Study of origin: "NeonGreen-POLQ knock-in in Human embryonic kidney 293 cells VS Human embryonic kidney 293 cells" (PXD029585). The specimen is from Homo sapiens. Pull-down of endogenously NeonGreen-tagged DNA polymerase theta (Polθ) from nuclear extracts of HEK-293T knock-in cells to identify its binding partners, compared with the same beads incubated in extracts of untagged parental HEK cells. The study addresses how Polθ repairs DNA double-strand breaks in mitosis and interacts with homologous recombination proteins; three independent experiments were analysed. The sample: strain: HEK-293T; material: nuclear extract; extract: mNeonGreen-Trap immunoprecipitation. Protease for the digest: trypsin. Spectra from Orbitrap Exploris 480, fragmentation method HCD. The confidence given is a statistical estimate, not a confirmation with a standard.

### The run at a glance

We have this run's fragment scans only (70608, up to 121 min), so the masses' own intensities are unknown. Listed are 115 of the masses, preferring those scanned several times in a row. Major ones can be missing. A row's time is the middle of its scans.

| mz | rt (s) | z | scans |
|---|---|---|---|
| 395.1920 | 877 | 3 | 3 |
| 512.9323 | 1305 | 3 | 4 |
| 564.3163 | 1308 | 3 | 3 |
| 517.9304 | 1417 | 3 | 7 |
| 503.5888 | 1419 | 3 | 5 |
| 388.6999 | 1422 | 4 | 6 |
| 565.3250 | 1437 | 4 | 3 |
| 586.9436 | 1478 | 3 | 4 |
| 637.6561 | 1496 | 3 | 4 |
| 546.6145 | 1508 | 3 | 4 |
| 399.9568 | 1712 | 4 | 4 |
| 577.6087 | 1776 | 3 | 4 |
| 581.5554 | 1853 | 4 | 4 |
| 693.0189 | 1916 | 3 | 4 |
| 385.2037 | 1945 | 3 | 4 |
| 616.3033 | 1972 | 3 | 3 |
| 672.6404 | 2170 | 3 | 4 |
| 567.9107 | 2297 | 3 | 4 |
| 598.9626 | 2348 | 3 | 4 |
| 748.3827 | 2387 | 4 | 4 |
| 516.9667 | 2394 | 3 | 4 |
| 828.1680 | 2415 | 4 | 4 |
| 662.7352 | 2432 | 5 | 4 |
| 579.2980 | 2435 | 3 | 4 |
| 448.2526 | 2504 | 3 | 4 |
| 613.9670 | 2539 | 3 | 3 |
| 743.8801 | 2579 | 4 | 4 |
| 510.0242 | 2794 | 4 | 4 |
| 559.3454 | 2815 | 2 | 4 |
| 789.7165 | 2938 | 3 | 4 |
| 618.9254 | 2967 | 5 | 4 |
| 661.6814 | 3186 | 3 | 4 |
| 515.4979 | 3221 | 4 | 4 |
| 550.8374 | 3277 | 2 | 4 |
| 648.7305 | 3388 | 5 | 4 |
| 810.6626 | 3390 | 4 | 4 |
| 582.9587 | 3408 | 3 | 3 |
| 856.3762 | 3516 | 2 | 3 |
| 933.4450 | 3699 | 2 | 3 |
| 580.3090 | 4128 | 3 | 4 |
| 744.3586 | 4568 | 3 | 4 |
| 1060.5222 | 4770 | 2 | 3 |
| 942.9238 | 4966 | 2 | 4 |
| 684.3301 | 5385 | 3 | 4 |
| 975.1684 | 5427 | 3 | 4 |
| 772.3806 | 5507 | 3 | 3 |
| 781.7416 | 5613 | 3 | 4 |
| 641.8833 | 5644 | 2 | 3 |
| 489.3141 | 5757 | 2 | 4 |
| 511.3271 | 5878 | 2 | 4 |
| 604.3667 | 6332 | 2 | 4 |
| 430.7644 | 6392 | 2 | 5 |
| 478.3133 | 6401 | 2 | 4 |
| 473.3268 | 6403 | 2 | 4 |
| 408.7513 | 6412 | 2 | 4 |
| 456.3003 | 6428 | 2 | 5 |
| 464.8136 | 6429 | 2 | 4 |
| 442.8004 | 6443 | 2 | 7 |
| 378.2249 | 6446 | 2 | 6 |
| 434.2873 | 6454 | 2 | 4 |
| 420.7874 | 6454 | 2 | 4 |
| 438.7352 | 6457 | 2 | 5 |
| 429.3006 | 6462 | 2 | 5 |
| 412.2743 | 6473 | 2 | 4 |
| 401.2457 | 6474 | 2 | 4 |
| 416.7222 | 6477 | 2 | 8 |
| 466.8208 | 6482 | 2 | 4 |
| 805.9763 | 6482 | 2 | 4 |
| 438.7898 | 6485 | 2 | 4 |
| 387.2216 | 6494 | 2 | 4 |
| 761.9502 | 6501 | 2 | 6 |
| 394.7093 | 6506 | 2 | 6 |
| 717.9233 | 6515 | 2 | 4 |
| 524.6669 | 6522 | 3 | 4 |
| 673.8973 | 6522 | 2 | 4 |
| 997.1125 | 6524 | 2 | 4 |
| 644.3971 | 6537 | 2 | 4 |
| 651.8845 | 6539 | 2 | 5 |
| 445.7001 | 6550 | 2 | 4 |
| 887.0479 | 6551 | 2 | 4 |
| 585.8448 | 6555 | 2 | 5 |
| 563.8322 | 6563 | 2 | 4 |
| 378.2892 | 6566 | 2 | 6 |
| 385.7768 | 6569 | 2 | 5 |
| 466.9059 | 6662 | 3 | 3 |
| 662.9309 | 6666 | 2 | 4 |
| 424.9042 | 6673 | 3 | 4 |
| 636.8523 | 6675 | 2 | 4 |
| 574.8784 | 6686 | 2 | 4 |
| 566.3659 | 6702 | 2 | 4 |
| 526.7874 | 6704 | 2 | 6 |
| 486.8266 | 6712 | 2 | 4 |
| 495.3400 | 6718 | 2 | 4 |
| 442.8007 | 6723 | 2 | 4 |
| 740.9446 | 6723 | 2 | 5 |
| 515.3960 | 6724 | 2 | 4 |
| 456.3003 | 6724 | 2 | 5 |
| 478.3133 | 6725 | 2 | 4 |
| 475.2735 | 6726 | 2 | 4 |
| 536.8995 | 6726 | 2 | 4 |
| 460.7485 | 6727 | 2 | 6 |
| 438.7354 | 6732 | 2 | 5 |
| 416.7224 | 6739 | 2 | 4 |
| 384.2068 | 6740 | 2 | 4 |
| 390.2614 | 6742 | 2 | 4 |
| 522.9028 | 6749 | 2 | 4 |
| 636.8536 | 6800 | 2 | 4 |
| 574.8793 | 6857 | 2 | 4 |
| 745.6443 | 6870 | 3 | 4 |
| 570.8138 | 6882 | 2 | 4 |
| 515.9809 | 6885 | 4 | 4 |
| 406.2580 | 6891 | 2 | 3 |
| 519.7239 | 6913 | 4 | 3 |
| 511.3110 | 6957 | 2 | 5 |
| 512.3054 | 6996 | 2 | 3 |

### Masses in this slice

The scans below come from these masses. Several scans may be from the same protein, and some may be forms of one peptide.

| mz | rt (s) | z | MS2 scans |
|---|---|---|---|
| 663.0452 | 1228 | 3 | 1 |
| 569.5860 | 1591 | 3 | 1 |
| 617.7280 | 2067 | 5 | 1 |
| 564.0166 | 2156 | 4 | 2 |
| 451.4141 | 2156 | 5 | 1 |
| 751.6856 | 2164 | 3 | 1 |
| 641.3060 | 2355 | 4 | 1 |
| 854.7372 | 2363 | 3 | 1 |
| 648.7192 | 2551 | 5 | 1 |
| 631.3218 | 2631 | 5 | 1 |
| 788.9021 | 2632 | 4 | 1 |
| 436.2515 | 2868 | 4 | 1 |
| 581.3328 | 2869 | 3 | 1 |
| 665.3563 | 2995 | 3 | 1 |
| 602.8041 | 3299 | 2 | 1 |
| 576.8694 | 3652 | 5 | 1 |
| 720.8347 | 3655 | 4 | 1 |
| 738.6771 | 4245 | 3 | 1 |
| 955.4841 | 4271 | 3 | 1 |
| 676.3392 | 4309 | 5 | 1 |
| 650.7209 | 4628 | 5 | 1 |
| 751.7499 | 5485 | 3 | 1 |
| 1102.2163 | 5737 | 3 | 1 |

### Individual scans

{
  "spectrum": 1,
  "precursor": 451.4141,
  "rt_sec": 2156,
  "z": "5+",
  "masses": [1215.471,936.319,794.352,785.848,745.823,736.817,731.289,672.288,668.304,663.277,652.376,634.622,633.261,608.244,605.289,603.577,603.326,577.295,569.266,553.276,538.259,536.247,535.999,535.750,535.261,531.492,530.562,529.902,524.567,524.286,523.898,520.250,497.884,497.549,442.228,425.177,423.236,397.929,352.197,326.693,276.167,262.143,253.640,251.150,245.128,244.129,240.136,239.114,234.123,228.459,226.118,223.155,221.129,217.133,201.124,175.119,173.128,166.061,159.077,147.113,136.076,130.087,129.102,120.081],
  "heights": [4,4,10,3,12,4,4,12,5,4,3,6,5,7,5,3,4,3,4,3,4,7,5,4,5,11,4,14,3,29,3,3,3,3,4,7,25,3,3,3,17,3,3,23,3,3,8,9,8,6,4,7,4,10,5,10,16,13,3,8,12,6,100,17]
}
Putative IDs:
1. IHTGEKPYACTACCKTFSHR: 0.90
Protein: Zinc finger protein 69 homolog (ZFP69, Q49AA0)
Annotated peaks: F immonium 120.081 | Y immonium 136.076 | y1 175.119 | a2 223.155 | b2 251.150 | b3 352.197 | int(HTGE) 425.177 | y13^3+ 497.549 | y13^3+ isotope 497.884 | b5-H2O 520.250 | y14^3+ 529.902 | b15^3+ 536.247 | b5 538.259 | y17^3+ 634.622 | y18^3+ 668.304 | y13-H2O^2+ 736.817 | y13^2+ 745.823 | y14^2+ 794.352

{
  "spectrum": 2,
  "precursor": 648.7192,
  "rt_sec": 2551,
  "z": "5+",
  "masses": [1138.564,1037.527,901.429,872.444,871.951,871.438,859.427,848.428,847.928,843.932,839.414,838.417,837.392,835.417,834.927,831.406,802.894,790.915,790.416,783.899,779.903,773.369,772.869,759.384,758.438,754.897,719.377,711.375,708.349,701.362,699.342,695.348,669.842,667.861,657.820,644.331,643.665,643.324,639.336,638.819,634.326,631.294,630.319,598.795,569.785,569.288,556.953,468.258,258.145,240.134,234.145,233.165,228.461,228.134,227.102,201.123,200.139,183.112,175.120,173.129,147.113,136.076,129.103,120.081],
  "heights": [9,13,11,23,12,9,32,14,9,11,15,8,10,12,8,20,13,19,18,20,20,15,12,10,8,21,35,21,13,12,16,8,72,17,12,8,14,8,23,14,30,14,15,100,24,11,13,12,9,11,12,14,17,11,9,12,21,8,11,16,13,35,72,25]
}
Putative IDs:
1. KQVCGDSIKPEETEQEVAADETRNLPHSK picked at isotope +1: 0.90
Protein: Target of EGR1 protein 1 (TOE1, Q96GM8)
Annotated peaks: b2-H2O^2+ 120.081 | y1-H2O 129.103 | y1 147.113 | y2 234.145 | b2-NH3 240.134 | y4 468.258 | b6 631.294 | y11^2+ 634.326 | b12^2+ 657.820 | y12^2+ 669.842 | b13-H2O^2+ 699.342 | b13^2+ 708.349 | y13^2+ 719.377 | b14^2+ 772.869 | b14^2+ isotope 773.369 | y14^2+ 783.899 | b8 831.406 | y15-NH3^2+ 839.414 | y15^2+ 847.928 | y15^2+ isotope 848.428

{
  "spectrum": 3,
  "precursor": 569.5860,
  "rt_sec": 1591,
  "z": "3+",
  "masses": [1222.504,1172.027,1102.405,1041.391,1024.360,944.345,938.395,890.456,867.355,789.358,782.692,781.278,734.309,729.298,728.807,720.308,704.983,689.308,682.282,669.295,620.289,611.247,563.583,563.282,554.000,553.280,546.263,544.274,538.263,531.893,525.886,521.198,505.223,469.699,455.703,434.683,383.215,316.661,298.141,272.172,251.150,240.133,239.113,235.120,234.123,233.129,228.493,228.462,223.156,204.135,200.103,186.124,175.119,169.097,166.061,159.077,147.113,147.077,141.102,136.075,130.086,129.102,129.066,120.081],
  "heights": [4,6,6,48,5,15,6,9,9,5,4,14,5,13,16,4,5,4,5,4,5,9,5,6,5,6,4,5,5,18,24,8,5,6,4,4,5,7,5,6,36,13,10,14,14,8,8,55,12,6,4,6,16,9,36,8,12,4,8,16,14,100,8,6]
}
Putative IDs:
1. IHTGEKPFECEECGK: 0.80
Protein: Zinc finger protein 69 homolog (ZFP69, Q49AA0), if the peptide is right
Annotated peaks: F immonium 120.081 | y1-H2O 129.102 | y1-NH3 130.086 | y1 147.113 | y2-H2O 186.124 | y2 204.135 | a2 223.156 | b2 251.150 | y9^2+ 521.198 | y14^3+ 531.893 | b5 538.263 | prec-H2O^3+ 563.583 | y13-NH3^2+ 720.308 | y13^2+ 728.807 | y8 944.345 | y9-NH3 1024.360 | y9 1041.391

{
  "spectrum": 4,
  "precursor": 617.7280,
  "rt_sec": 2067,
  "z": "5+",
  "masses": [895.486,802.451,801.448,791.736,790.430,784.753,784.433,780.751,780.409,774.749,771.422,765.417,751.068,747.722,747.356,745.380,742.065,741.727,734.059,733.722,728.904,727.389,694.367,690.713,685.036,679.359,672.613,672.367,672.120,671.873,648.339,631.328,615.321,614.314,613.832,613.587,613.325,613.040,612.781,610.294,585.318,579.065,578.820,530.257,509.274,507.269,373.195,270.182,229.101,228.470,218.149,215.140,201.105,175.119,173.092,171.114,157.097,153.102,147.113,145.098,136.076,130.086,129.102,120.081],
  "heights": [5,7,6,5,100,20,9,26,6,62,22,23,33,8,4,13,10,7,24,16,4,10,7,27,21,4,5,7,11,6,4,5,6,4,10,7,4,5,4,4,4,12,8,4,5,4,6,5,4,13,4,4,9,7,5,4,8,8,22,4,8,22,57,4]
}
Putative IDs:
1. ATPMPSRPSTTPFIDKKPTSAKPSSTTPR: 0.50
Protein: Microtubule-associated protein 4 (MAP4, P27816), if the peptide is right
Annotated peaks: F immonium 120.081 | a2 145.098 | b2 173.092 | y1 175.119 | y7^2+ 373.195 | y10-H2O^2+ 507.269 | y12^2+ 615.321 | y6 648.339 | y7 745.380 | b22^3+ 780.751 | y25^3+ 895.486

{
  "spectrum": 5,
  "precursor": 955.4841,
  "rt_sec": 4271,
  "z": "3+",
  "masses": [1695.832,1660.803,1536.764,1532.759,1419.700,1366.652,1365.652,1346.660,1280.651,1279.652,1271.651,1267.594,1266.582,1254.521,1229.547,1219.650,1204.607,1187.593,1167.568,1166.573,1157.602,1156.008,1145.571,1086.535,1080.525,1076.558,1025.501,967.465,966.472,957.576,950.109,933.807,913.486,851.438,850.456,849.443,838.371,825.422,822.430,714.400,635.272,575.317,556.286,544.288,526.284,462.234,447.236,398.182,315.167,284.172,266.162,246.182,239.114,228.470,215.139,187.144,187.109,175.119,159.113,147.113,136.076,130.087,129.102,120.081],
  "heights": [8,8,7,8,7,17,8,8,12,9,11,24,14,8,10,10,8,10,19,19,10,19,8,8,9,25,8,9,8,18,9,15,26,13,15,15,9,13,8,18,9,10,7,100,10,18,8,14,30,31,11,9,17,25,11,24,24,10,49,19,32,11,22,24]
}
Putative IDs:
1. SVQFLIQHGFNFNQQYAQGIPYHK: 0.99
Protein: Target of EGR1 protein 1 (TOE1, Q96GM8)
Annotated peaks: F immonium 120.081 | y1-H2O 129.102 | y1-NH3 130.087 | Y immonium 136.076 | y1 147.113 | a2 159.113 | b2 187.109 | y2-H2O 266.162 | y2 284.172 | b3 315.167 | int(PYH) 398.182 | y3 447.236 | b4 462.234 | y4 544.288 | b5 575.317 | y6 714.400 | y7-NH3 825.422 | y8 913.486 | b16-H2O^2+ 967.465 | y9 1076.558 | y18-NH3^2+ 1080.525 | y19^2+ 1145.571 | b10 1157.602 | y10-NH3 1187.593 | y10 1204.607 | b11 1271.651 | b13 1532.759 | b14 1660.803

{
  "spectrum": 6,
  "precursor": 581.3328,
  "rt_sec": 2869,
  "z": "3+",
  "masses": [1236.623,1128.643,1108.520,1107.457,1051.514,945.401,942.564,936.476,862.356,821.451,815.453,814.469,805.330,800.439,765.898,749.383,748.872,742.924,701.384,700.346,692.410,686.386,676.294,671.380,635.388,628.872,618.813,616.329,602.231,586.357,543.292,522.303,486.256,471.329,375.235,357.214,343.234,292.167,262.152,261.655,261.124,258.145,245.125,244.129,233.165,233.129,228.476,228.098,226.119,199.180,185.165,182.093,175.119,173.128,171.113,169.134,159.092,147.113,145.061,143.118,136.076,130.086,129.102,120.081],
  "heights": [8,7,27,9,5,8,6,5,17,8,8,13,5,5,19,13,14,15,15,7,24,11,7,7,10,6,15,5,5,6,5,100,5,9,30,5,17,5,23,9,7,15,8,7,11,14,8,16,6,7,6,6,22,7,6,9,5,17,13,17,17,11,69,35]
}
Putative IDs:
1. SGLLDKWKIDDKPVK: 0.99
Protein: Signal peptidase complex subunit 2 (SPCS2, Q15005)
Annotated peaks: y1-H2O 129.102 | y1-NH3 130.086 | b2 145.061 | y1 147.113 | W immonium 159.092 | b3 258.145 | y3 343.234 | int(LDK) 357.214 | y4 471.329 | b5 486.256 | int(LDKW) 543.292 | y5 586.357 | y10^2+ 628.872 | y11^2+ 686.386 | y6 701.384 | y12^2+ 742.924 | b7 800.439 | y7 814.469 | y8 942.564 | y9 1128.643

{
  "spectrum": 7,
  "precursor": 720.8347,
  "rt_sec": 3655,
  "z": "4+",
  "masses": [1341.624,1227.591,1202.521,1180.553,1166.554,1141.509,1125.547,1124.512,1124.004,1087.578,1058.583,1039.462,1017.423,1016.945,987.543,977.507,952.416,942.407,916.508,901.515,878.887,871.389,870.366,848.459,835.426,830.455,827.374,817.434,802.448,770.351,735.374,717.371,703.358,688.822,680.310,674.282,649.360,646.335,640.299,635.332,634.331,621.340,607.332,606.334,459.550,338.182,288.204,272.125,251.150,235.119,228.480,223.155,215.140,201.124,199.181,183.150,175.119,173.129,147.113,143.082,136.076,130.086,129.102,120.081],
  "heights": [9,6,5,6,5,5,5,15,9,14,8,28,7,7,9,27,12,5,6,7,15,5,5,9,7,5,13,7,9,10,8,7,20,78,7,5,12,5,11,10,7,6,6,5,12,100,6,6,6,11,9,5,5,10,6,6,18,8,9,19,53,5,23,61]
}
Putative IDs:
1. AAGSPHLTLEFCNYPSSMRDHIDYR: 0.99
Protein: Target of EGR1 protein 1 (TOE1, Q96GM8)
Annotated peaks: F immonium 120.081 | Y immonium 136.076 | b2 143.082 | y1 175.119 | int(LT) 215.140 | int(HL-CO) 223.155 | y5^3+ 235.119 | int(HL) 251.150 | int(PSS) 272.125 | y2 338.182 | y11^3+ 459.550 | a7 606.334 | b7 634.331 | y10^2+ 640.299 | y11-NH3^2+ 680.310 | y11^2+ 688.822 | y5 703.358 | b8-H2O 717.371 | b8 735.374 | y12^2+ 770.351 | y13^2+ 827.374 | b9-H2O 830.455 | b9 848.459 | y14-NH3^2+ 870.366 | y14^2+ 878.887 | y15^2+ 952.416 | b10 977.507 | y16^2+ 1016.945 | y18^2+ 1124.004 | y18^2+ isotope 1124.512 | y19^2+ 1180.553 | b12 1227.591 | b13 1341.624

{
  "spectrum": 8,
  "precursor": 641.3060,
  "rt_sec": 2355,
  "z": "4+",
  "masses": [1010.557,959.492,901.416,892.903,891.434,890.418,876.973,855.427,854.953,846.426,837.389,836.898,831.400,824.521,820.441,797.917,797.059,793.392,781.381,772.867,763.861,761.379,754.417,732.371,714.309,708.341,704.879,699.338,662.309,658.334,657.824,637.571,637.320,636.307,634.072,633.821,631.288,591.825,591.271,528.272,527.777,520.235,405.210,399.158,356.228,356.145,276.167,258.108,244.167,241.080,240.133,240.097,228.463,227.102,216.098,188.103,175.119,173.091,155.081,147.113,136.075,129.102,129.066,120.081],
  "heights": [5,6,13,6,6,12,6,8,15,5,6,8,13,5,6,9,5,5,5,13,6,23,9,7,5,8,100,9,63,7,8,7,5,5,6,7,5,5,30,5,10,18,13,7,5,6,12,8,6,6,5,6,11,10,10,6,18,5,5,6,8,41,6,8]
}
Putative IDs:
1. KQVCGDSIKPEETEQEVAADETR: 0.99
Protein: Target of EGR1 protein 1 (TOE1, Q96GM8)
Annotated peaks: b2-H2O^2+ 120.081 | y1 175.119 | int(PE) 227.102 | int(EQ-H2O) 240.097 | b2-NH3 240.133 | int(EQ) 258.108 | y2 276.167 | int(PEE) 356.145 | b3 356.228 | y3 405.210 | y4 520.235 | y5 591.271 | b6 631.288 | b12^2+ 657.824 | y6 662.309 | b13-H2O^2+ 699.338 | b13^2+ 708.341 | y7 761.379 | b14-H2O^2+ 763.861 | b14^2+ 772.867 | b8 831.400 | b15^2+ 836.898 | y8 890.418 | b16-NH3^2+ 892.903 | b16^2+ 901.416 | b9 959.492

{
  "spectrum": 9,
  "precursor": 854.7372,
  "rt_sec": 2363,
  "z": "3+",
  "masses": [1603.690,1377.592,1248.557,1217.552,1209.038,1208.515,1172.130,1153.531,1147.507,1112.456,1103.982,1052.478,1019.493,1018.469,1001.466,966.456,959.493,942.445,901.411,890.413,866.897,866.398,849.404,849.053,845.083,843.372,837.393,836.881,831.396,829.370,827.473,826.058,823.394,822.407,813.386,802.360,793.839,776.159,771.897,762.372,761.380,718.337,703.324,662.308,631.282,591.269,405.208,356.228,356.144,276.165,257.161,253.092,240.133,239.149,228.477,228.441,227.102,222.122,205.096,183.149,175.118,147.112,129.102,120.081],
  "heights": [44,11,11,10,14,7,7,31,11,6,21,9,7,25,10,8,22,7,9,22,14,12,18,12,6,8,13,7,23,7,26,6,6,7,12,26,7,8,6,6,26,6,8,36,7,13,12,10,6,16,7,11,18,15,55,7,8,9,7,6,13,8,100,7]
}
Same neutral mass as scan 8, at another charge and at about the same time. Recurring here: scan 8's b16^2+, y1, y2, y3, y5, y6, y7 and y8.
Putative IDs:
1. KQVCGDSIKPEETEQEVAADETR: 0.99
Protein: Target of EGR1 protein 1 (TOE1, Q96GM8)
Annotated peaks: b2-H2O^2+ 120.081 | y1 175.118 | int(PE) 227.102 | b2-H2O 239.149 | b2-NH3 240.133 | b2 257.161 | y2 276.165 | int(PEE) 356.144 | b3 356.228 | y3 405.208 | y5 591.269 | b6 631.282 | y6 662.308 | y7 761.380 | y14-NH3^2+ 793.839 | y14^2+ 802.360 | b8-H2O 813.386 | b8 831.396 | b15^2+ 836.881 | prec-NH3^3+ 849.053 | y15^2+ 866.398 | y15^2+ isotope 866.897 | y8 890.413 | b16^2+ 901.411 | b17-NH3^2+ 942.445 | b9 959.493 | y17^2+ 966.456 | y9-NH3 1001.466 | y9 1018.469 | y19^2+ 1052.478 | y20^2+ 1103.982 | y10 1147.507 | y21^2+ 1153.531 | y22-NH3^2+ 1209.038 | y22^2+ 1217.552 | y11 1248.557 | y12 1377.592 | y14 1603.690

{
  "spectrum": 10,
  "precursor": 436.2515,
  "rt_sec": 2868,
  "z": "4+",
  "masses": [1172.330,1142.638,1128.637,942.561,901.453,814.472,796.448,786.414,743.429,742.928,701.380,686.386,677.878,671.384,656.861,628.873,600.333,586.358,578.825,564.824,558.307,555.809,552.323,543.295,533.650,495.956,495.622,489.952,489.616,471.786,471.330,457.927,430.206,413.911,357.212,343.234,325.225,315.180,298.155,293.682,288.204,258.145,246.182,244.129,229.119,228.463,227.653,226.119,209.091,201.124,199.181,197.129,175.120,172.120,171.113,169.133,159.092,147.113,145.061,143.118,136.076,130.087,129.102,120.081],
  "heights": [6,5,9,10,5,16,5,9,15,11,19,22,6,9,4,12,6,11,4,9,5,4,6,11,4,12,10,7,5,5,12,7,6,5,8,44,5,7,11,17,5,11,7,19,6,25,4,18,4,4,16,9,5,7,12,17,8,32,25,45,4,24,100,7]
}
The same neutral mass as scan 6, at another charge and at about the same time. Recurring here: that scan's y5, y6, y7, y8, y9, y10^2+, y11^2+ and y12^2+.
Putative IDs:
1. SGLLDKWKIDDKPVK: 0.99
Protein: Signal peptidase complex subunit 2 (SPCS2, Q15005)
Annotated peaks: y1-H2O 129.102 | y1-NH3 130.087 | int(GL-CO) 143.118 | b2 145.061 | y1 147.113 | W immonium 159.092 | int(PV-CO) 169.133 | int(GL) 171.113 | y3^2+ 172.120 | int(PV) 197.129 | int(LD-CO) 201.124 | y4-NH3^2+ 227.653 | int(LD) 229.119 | int(DK) 244.129 | y2 246.182 | b3 258.145 | y5^2+ 293.682 | int(KW) 315.180 | y3-H2O 325.225 | y3 343.234 | int(LDK) 357.212 | int(DKW) 430.206 | y11^3+ 457.927 | y4 471.330 | y8^2+ 471.786 | y12^3+ 495.622 | y12^3+ isotope 495.956 | int(LDKW) 543.295 | y14^3+ 552.323 | int(DKWK) 558.307 | y9^2+ 564.824 | b10^2+ 578.825 | y5 586.358 | y10^2+ 628.873 | y11-NH3^2+ 677.878 | y11^2+ 686.386 | y6 701.380 | y12^2+ 742.928 | y12^2+ isotope 743.429 | y7 814.472 | y8 942.561 | y9 1128.637

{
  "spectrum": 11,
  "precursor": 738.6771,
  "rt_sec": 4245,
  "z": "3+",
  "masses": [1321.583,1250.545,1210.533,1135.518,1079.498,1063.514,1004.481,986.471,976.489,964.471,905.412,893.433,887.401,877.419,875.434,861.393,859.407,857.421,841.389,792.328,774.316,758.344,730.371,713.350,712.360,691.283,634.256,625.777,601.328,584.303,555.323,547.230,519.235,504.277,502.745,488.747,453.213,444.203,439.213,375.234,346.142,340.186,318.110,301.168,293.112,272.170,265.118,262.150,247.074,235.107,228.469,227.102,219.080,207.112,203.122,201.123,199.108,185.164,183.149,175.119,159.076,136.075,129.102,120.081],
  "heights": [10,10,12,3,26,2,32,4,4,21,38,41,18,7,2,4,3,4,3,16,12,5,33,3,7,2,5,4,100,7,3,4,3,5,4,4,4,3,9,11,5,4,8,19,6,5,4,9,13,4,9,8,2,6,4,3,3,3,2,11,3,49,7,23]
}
Putative IDs:
1. FFDHSGTLVMDAYEPEISR: 0.99
Protein: Signal peptidase complex subunit 2 (SPCS2, Q15005)
Annotated peaks: F immonium 120.081 | Y immonium 136.075 | int(GT) 159.076 | y1 175.119 | int(EP-CO) 199.108 | int(IS) 201.123 | int(AY-CO) 207.112 | int(MD-CO) 219.080 | int(EP) 227.102 | int(AY) 235.107 | int(MD) 247.074 | y2 262.150 | int(YE-CO) 265.118 | int(YE) 293.112 | y5^2+ 301.168 | int(MDA) 318.110 | int(PEI) 340.186 | b6^2+ 346.142 | y3 375.234 | b8-H2O^2+ 444.203 | b8^2+ 453.213 | b9^2+ 502.745 | y4 504.277 | a4 519.235 | b4 547.230 | y5-NH3 584.303 | y5 601.328 | b11^2+ 625.777 | b5 634.256 | b6 691.283 | y6-H2O 712.360 | y6-NH3 713.350 | y6 730.371 | b7-H2O 774.316 | b7 792.328 | a8 877.419 | b8-H2O 887.401 | y7 893.433 | b8 905.412 | y8 964.471 | a9 976.489 | b9-H2O 986.471 | b9 1004.481 | y9 1079.498 | b10 1135.518 | y10 1210.533 | b11 1250.545 | b12 1321.583

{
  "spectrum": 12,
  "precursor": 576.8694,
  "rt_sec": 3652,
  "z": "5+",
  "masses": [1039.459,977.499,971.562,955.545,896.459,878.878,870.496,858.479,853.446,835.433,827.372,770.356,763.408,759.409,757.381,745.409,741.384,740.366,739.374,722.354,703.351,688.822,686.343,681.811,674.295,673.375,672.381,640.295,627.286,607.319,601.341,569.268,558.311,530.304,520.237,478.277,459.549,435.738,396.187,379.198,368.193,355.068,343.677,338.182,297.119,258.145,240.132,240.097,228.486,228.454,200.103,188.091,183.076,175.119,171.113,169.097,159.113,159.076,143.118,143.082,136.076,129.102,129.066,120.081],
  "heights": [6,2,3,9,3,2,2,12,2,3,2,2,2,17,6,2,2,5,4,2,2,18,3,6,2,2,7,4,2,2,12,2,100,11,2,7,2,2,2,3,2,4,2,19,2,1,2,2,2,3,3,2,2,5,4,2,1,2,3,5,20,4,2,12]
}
The same neutral mass as scan 7, in a different charge state and at about the same time. Recurring here: that scan's y2, y5, y10^2+, y11^2+, y11^3+, y12^2+, y13^2+ and y14^2+.
Putative IDs:
1. AAGSPHLTLEFCNYPSSMRDHIDYR: 0.99
Protein: Target of EGR1 protein 1 (TOE1, Q96GM8)
Annotated peaks: F immonium 120.081 | Y immonium 136.076 | b2 143.082 | y1 175.119 | b3 200.103 | y2 338.182 | b8^2+ 368.193 | y11^3+ 459.549 | y10^2+ 640.295 | int(PSSMRD) 674.295 | y11^2+ 688.822 | y5 703.351 | y12^2+ 770.356 | y13^2+ 827.372 | y14^2+ 878.878 | b10 977.499
Probably mixed in: VASVSQNAIVSAAGNIAR, 3+, precursor 576.65. Ions: b2 171.113 | b3 258.145 | y5 530.304 | y6 601.341 | y7 672.381 | b7 686.343 | b8 757.381 | y8 759.409 | y9 858.479 | y10 971.562

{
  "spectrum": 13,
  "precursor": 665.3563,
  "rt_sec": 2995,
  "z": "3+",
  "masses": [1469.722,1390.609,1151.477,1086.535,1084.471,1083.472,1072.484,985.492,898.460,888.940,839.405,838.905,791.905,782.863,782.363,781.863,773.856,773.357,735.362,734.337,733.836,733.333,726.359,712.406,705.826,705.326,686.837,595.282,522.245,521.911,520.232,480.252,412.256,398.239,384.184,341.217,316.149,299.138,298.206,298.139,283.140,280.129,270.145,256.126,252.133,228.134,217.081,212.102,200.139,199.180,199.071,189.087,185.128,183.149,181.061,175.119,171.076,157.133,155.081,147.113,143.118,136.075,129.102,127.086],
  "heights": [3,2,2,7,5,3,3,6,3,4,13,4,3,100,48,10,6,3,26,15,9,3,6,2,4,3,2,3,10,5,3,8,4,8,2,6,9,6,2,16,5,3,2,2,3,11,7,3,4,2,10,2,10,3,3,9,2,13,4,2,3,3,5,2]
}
Putative IDs:
1. ALLNLPGTQTSGEAKDGPPK: 0.99
Protein: Target of EGR1 protein 1 (TOE1, Q96GM8)
Annotated peaks: y1-H2O 129.102 | y1 147.113 | a2 157.133 | b2 185.128 | int(GPP) 252.133 | y3 341.217 | int(PGTQ) 384.184 | y4 398.239 | b4 412.256 | y14^2+ 686.837 | y15-H2O^2+ 726.359 | y15^2+ 735.362 | y16^2+ 791.905 | y9 898.460 | y10 985.492 | y11 1086.535 | y15 1469.722

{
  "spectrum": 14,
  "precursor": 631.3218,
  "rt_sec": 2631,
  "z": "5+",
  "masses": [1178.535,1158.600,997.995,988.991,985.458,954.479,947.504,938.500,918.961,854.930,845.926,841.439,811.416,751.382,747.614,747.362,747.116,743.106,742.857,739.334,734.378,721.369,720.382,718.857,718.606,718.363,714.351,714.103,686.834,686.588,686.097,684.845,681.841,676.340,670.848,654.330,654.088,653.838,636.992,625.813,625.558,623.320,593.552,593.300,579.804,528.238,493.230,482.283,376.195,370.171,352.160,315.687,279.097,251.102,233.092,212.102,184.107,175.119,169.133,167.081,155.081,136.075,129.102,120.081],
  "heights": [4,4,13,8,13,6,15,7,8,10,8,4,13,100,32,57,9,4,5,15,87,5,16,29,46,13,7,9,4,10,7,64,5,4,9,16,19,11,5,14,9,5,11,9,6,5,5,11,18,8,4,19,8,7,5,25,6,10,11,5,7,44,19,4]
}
Putative IDs:
1. AARPEIADRATSEVPGSQASPNPVPGDGLHR: 0.90
Protein: Target of EGR1 protein 1 (TOE1, Q96GM8)
Annotated peaks: int(PG) 155.081 | y1 175.119 | int(PN-CO) 184.107 | int(PN) 212.102 | int(PGSQ) 370.171 | y7^2+ 376.195 | y4 482.283 | int(PGSQAS) 528.238 | y11^2+ 579.804 | y12^2+ 623.320 | y6 654.330 | b13^2+ 684.845 | y14-NH3^2+ 714.351 | b14^2+ 734.378 | y7 751.382 | b16^2+ 811.416 | b17-H2O^2+ 845.926 | b17^2+ 854.930 | b18^2+ 918.961 | y9 947.504 | b19^2+ 954.479 | b20-H2O^2+ 988.991 | b20^2+ 997.995 | y11 1158.600

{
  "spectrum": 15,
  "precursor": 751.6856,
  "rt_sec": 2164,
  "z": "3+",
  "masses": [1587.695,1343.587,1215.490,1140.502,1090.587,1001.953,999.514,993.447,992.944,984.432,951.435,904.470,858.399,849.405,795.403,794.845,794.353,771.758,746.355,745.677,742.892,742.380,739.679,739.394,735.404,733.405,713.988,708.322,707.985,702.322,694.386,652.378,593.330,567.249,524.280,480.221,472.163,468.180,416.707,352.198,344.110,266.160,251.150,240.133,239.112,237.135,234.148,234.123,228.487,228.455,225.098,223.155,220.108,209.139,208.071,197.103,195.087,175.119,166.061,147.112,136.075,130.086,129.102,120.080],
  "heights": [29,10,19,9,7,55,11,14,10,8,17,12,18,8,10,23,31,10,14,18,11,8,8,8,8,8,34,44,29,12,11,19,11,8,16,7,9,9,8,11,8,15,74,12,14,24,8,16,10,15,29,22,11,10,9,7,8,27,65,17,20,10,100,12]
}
Same neutral mass as scan 1, in a different charge state and at about the same time. Recurring here: scan 1's b2, b3, y1 and y14^2+.
Putative IDs:
1. IHTGEKPYACTACCKTFSHR: 0.90
Protein: Zinc finger protein 69 homolog (ZFP69, Q49AA0)
Annotated peaks: F immonium 120.080 | Y immonium 136.075 | y1 175.119 | a2 223.155 | b2 251.150 | b3 352.198 | y19^3+ 713.988 | prec-H2O^3+ 745.677 | y14^2+ 794.353 | b15-H2O^2+ 794.845 | y15-H2O^2+ 849.405 | y15^2+ 858.399 | y17^2+ 951.435 | y18-H2O^2+ 992.944 | y18-NH3^2+ 993.447 | y18^2+ 1001.953 | y14 1587.695

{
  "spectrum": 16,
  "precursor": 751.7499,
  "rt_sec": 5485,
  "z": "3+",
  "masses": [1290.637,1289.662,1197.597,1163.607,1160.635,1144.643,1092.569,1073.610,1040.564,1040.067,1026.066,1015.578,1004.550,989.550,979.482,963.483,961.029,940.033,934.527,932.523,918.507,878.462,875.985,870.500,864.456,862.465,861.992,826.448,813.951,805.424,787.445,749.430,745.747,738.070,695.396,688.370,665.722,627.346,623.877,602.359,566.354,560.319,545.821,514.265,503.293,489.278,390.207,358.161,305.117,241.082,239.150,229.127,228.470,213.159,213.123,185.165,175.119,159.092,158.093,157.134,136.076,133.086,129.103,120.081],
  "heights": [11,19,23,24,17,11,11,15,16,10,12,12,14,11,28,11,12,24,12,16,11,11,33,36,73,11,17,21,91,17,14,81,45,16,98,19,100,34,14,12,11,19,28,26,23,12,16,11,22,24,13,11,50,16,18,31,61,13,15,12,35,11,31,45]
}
Putative IDs:
1. [Acetyl]-SEVRLPPLRALDDFVLGSAR: 0.99
Protein: PRA1 family protein 2 (PRAF2, O60831)
Annotated peaks: F immonium 120.081 | y1-NH3 158.093 | y1 175.119 | int(VL-CO) 185.165 | int(VL) 213.159 | y2-NH3 229.127 | b2-H2O 241.082 | b3 358.161 | y4 390.207 | y5 503.293 | b4 514.265 | b9^2+ 545.821 | y6 602.359 | b5 627.346 | y18^3+ 665.722 | b12^2+ 695.396 | prec-H2O^3+ 745.747 | y7 749.430 | y15^2+ 813.951 | b14^2+ 826.448 | y8 864.456 | y16^2+ 870.500 | b15^2+ 875.985 | b16^2+ 932.523 | b8 934.527 | y17-NH3^2+ 940.033 | b17^2+ 961.029 | y9 979.482 | b18^2+ 1004.550 | b19^2+ 1040.067 | b19^2+ isotope 1040.564 | b9-NH3 1073.610 | y10 1092.569 | b10-NH3 1144.643 | y11 1163.607

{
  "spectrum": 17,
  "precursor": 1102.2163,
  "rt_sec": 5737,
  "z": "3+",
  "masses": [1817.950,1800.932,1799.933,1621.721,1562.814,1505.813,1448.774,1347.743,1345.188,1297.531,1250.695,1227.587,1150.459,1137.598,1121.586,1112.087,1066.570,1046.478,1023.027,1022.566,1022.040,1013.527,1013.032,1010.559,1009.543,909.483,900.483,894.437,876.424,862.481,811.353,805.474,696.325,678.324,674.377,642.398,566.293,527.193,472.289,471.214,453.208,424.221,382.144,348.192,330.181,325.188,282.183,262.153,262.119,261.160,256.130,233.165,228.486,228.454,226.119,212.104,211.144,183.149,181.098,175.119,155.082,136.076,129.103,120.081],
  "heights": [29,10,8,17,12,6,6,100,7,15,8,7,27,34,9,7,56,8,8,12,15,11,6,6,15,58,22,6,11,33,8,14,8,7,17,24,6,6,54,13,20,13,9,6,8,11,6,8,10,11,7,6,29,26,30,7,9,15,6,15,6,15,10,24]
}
Putative IDs:
1. LFSYMYSTAPTPQPGTGGTPLAGFGYGLPISR: 0.99
Protein: [Pyruvate dehydrogenase (acetyl-transferring)] kinase isozyme 2, mitochondrial (PDK2, Q15119)
Annotated peaks: F immonium 120.081 | Y immonium 136.076 | int(PG) 155.082 | y1 175.119 | int(PL-CO) 183.149 | int(PL) 211.144 | int(PQ) 226.119 | a2 233.165 | int(PGT) 256.130 | b2 261.160 | int(GFG) 262.119 | y2 262.153 | int(PLA) 282.183 | b3-H2O 330.181 | b3 348.192 | int(SYM) 382.144 | int(PTPQ) 424.221 | y4 472.289 | y6 642.398 | y13^2+ 674.377 | y8 862.481 | y19-H2O^2+ 900.483 | y19^2+ 909.483 | y9 1009.543 | y21-H2O^2+ 1013.032 | y21-NH3^2+ 1013.527 | y21^2+ 1022.040 | b9-H2O 1046.478 | y10 1066.570 | y23-H2O^2+ 1112.087 | y11 1137.598 | y12 1250.695 | y13 1347.743 | y15 1505.813 | y19-H2O 1799.933 | y19-NH3 1800.932 | y19 1817.950

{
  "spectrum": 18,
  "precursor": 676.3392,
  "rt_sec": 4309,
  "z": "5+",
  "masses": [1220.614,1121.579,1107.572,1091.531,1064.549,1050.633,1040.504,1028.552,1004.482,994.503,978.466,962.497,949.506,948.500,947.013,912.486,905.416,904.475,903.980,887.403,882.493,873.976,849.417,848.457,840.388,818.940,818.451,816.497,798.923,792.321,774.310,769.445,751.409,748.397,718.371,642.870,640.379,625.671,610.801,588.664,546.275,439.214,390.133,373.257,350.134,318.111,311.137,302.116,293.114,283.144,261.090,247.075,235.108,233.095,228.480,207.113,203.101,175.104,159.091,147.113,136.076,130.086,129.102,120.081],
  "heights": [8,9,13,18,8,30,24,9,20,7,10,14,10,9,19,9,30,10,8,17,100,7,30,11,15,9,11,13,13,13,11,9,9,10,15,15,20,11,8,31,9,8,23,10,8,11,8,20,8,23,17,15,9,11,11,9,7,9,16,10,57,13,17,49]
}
Putative IDs:
1. FFDHSGTLVMDAYEPEISRLHDSLAIERK picked at isotope +1: 0.90
Protein: Signal peptidase complex subunit 2 (SPCS2, Q15005)
Annotated peaks: F immonium 120.081 | y1-H2O 129.102 | y1-NH3 130.086 | Y immonium 136.076 | y1 147.113 | int(AY-CO) 207.113 | int(AY) 235.108 | int(MD) 247.075 | int(YE) 293.114 | int(MDA) 318.111 | int(DAY) 350.134 | y15^3+ 588.664 | y13^2+ 769.445 | y7 816.497 | y15-NH3^2+ 873.976 | y15^2+ 882.493 | b8-H2O 887.403 | b8 905.416 | y16^2+ 947.013 | b9 1004.482 | y17^2+ 1028.552 | y19^2+ 1121.579

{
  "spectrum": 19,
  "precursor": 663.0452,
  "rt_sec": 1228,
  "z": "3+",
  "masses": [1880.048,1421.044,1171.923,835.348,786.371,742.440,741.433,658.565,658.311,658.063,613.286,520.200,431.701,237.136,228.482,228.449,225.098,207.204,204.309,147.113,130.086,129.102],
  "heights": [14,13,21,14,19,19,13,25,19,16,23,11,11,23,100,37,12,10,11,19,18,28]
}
Putative IDs: none found

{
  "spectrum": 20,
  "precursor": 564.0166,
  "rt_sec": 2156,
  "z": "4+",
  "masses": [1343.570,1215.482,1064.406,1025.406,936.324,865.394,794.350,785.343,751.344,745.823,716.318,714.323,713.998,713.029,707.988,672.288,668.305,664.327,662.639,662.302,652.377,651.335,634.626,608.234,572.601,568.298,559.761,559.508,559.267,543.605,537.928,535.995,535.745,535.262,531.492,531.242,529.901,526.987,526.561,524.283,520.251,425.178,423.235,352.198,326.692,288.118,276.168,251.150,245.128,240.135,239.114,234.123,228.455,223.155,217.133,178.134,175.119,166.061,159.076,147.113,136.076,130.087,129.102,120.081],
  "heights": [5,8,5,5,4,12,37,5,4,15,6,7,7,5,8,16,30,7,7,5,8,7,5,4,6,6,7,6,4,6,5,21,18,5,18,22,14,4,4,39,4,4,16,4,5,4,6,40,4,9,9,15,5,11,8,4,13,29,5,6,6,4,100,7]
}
The same neutral mass as scan 15, in a different charge state and at about the same time. Recurring here: scan 15's b2, b3, y1, y14^2+ and y19^3+.
Putative IDs:
1. IHTGEKPYACTACCKTFSHR: 0.90
Protein: Zinc finger protein 69 homolog (ZFP69, Q49AA0)
Annotated peaks: F immonium 120.081 | Y immonium 136.076 | y1 175.119 | a2 223.155 | b2 251.150 | int(TGE) 288.118 | b3 352.198 | int(HTGE) 425.178 | b5-H2O 520.251 | y14^3+ 529.901 | y19^4+ 535.745 | y19^4+ isotope 535.995 | prec-H2O^4+ 559.508 | prec-NH3^4+ 559.761 | y15^3+ 572.601 | y17^3+ 634.626 | y18^3+ 668.305 | y19^3+ 713.998 | y13^2+ 745.823 | y14-H2O^2+ 785.343 | y14^2+ 794.350

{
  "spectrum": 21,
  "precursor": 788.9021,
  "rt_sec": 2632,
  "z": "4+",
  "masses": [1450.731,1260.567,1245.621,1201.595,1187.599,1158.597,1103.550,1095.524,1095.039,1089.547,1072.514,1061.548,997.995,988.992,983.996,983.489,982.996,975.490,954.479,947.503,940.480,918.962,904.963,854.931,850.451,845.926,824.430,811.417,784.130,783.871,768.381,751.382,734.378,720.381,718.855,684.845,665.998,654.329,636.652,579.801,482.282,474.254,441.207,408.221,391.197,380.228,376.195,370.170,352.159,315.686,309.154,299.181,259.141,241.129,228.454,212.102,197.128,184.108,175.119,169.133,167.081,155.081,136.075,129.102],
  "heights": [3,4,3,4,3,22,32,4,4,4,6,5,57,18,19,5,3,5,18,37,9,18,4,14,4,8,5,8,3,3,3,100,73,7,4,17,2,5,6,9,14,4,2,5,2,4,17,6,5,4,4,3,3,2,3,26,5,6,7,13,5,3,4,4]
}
Same neutral mass as scan 14, at another charge and at about the same time. The peaks in common include that scan's y1, y4, y6, y7, y7^2+, y9, y11 and y11^2+.
Putative IDs:
1. AARPEIADRATSEVPGSQASPNPVPGDGLHR: 0.99
Protein: Target of EGR1 protein 1 (TOE1, Q96GM8)
Annotated peaks: int(PG) 155.081 | int(VP-CO) 169.133 | y1 175.119 | int(PN-CO) 184.108 | int(VP) 197.128 | int(PN) 212.102 | b3 299.181 | int(PNP) 309.154 | int(PGSQ) 370.170 | y7^2+ 376.195 | int(PNPV) 408.221 | int(PGSQA) 441.207 | y9^2+ 474.254 | y4 482.282 | y11^2+ 579.801 | b19^3+ 636.652 | y6 654.329 | b13^2+ 684.845 | b14^2+ 734.378 | y7 751.382 | b23^3+ 768.381 | b16^2+ 811.417 | b8 824.430 | b17-H2O^2+ 845.926 | y8 850.451 | b17^2+ 854.931 | b18^2+ 918.962 | y9 947.503 | b19^2+ 954.479 | b20-H2O^2+ 988.992 | b20^2+ 997.995 | y10 1061.548 | b22^2+ 1103.550 | y11 1158.597 | b24^2+ 1201.595 | y12 1245.621 | b14-NH3 1450.731

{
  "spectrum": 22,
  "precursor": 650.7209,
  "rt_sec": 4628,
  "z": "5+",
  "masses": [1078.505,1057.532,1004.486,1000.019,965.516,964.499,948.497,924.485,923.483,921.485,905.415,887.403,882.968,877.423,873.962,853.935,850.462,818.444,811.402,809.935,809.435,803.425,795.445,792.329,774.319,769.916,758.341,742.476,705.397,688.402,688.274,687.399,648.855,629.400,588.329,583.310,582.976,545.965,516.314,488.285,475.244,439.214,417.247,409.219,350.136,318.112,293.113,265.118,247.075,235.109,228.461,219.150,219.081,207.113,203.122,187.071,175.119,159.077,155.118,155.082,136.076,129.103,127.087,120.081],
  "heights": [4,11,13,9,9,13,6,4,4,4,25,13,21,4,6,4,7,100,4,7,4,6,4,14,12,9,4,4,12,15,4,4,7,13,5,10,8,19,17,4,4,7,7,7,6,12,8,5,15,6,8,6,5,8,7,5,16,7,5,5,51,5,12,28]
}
Putative IDs:
1. FFDHSGTLVMDAYEPEISRLHDSLAIER picked at isotope +1: 0.99
Protein: Signal peptidase complex subunit 2 (SPCS2, Q15005)
Annotated peaks: F immonium 120.081 | Y immonium 136.076 | int(GT) 159.077 | y1 175.119 | int(DA) 187.071 | int(AY-CO) 207.113 | int(MD-CO) 219.081 | int(AY) 235.109 | int(MD) 247.075 | int(YE-CO) 265.118 | int(YE) 293.113 | int(MDA) 318.112 | int(DAY) 350.136 | y3 417.247 | y4 488.285 | y14^3+ 545.965 | y11^2+ 648.855 | y6 688.402 | y12^2+ 705.397 | y13^2+ 769.916 | b7-H2O 774.319 | b7 792.329 | y7 803.425 | y14-H2O^2+ 809.435 | y14-NH3^2+ 809.935 | y14^2+ 818.444 | y15-H2O^2+ 873.962 | a8 877.423 | y15^2+ 882.968 | b8-H2O 887.403 | b8 905.415 | y16^2+ 964.499 | y17^2+ 1000.019 | b9 1004.486 | y18^2+ 1057.532

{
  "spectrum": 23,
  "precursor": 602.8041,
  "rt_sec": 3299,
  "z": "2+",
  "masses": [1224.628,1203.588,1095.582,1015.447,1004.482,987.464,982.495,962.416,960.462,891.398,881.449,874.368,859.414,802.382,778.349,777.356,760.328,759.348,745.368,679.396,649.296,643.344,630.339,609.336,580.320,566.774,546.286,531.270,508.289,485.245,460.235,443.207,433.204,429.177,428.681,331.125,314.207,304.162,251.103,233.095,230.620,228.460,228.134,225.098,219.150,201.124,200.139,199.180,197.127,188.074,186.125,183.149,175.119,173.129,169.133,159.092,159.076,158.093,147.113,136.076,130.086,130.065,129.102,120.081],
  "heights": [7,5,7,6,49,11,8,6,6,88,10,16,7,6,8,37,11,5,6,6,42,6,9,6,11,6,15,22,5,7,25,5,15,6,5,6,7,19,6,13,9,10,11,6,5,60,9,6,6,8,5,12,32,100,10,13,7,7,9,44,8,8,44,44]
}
Putative IDs:
1. SLLNQCIEER: 0.99
Protein: Target of EGR1 protein 1 (TOE1, Q96GM8)
Annotated peaks: y1-NH3 158.093 | a2 173.129 | y1 175.119 | int(LN-CO) 200.139 | b2 201.124 | int(LN) 228.134 | y2 304.162 | b3 314.207 | y3 433.204 | y4 546.286 | y5 649.296 | y6-H2O 759.348 | y6-NH3 760.328 | y6 777.356 | y7-NH3 874.368 | y7 891.398 | y8-NH3 987.464 | y8 1004.482

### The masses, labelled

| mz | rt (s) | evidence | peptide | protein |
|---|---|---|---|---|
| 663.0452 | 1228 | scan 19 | unlabelled | - |
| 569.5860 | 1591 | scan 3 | IHTGEKPFECEECGK (uncertain) | ZFP69, if the peptide is right |
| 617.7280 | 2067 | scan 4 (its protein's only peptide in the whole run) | ATPMPSRPSTTPFIDKKPTSAKPSSTTPR (only a guess) | MAP4, if the peptide is right (rests on one peptide) |
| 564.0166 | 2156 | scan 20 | IHTGEKPYACTACCKTFSHR | ZFP69 |
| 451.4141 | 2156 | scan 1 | IHTGEKPYACTACCKTFSHR | ZFP69 |
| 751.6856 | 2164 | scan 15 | IHTGEKPYACTACCKTFSHR | ZFP69 |
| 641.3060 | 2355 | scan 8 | KQVCGDSIKPEETEQEVAADETR | TOE1 |
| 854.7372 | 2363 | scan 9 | KQVCGDSIKPEETEQEVAADETR | TOE1 |
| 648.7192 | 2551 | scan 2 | KQVCGDSIKPEETEQEVAADETRNLPHSK picked at isotope +1 | TOE1 |
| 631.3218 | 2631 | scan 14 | AARPEIADRATSEVPGSQASPNPVPGDGLHR | TOE1 |
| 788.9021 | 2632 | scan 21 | AARPEIADRATSEVPGSQASPNPVPGDGLHR | TOE1 |
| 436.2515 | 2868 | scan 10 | SGLLDKWKIDDKPVK | SPCS2 |
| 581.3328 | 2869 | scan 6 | SGLLDKWKIDDKPVK | SPCS2 |
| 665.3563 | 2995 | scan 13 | ALLNLPGTQTSGEAKDGPPK | TOE1 |
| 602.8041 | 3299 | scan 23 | SLLNQCIEER | TOE1 |
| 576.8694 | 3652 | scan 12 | AAGSPHLTLEFCNYPSSMRDHIDYR | TOE1 |
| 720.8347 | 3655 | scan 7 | AAGSPHLTLEFCNYPSSMRDHIDYR | TOE1 |
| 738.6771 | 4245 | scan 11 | FFDHSGTLVMDAYEPEISR | SPCS2 |
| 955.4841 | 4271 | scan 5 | SVQFLIQHGFNFNQQYAQGIPYHK | TOE1 |
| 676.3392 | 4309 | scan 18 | FFDHSGTLVMDAYEPEISRLHDSLAIERK picked at isotope +1 | SPCS2 |
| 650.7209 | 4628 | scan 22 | FFDHSGTLVMDAYEPEISRLHDSLAIER picked at isotope +1 | SPCS2 |
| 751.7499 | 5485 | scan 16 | [Acetyl]-SEVRLPPLRALDDFVLGSAR | PRAF2 |
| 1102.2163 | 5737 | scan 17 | LFSYMYSTAPTPQPGTGGTPLAGFGYGLPISR | PDK2 |

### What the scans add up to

- Scans 2, 5, 7, 8, 9, 12, 13, 14, 21 and 23: 7 peptides of Target of EGR1 protein 1 (TOE1, Q96GM8). These scans cover residues 75-84, 137-160, 260-284, 348-396 and 409-439 of its 510 residues.
- Scans 6, 10, 11, 18 and 22: 4 peptides of Signal peptidase complex subunit 2 (SPCS2, Q15005). These scans cover residues 33-47 and 196-224 of its 226 residues.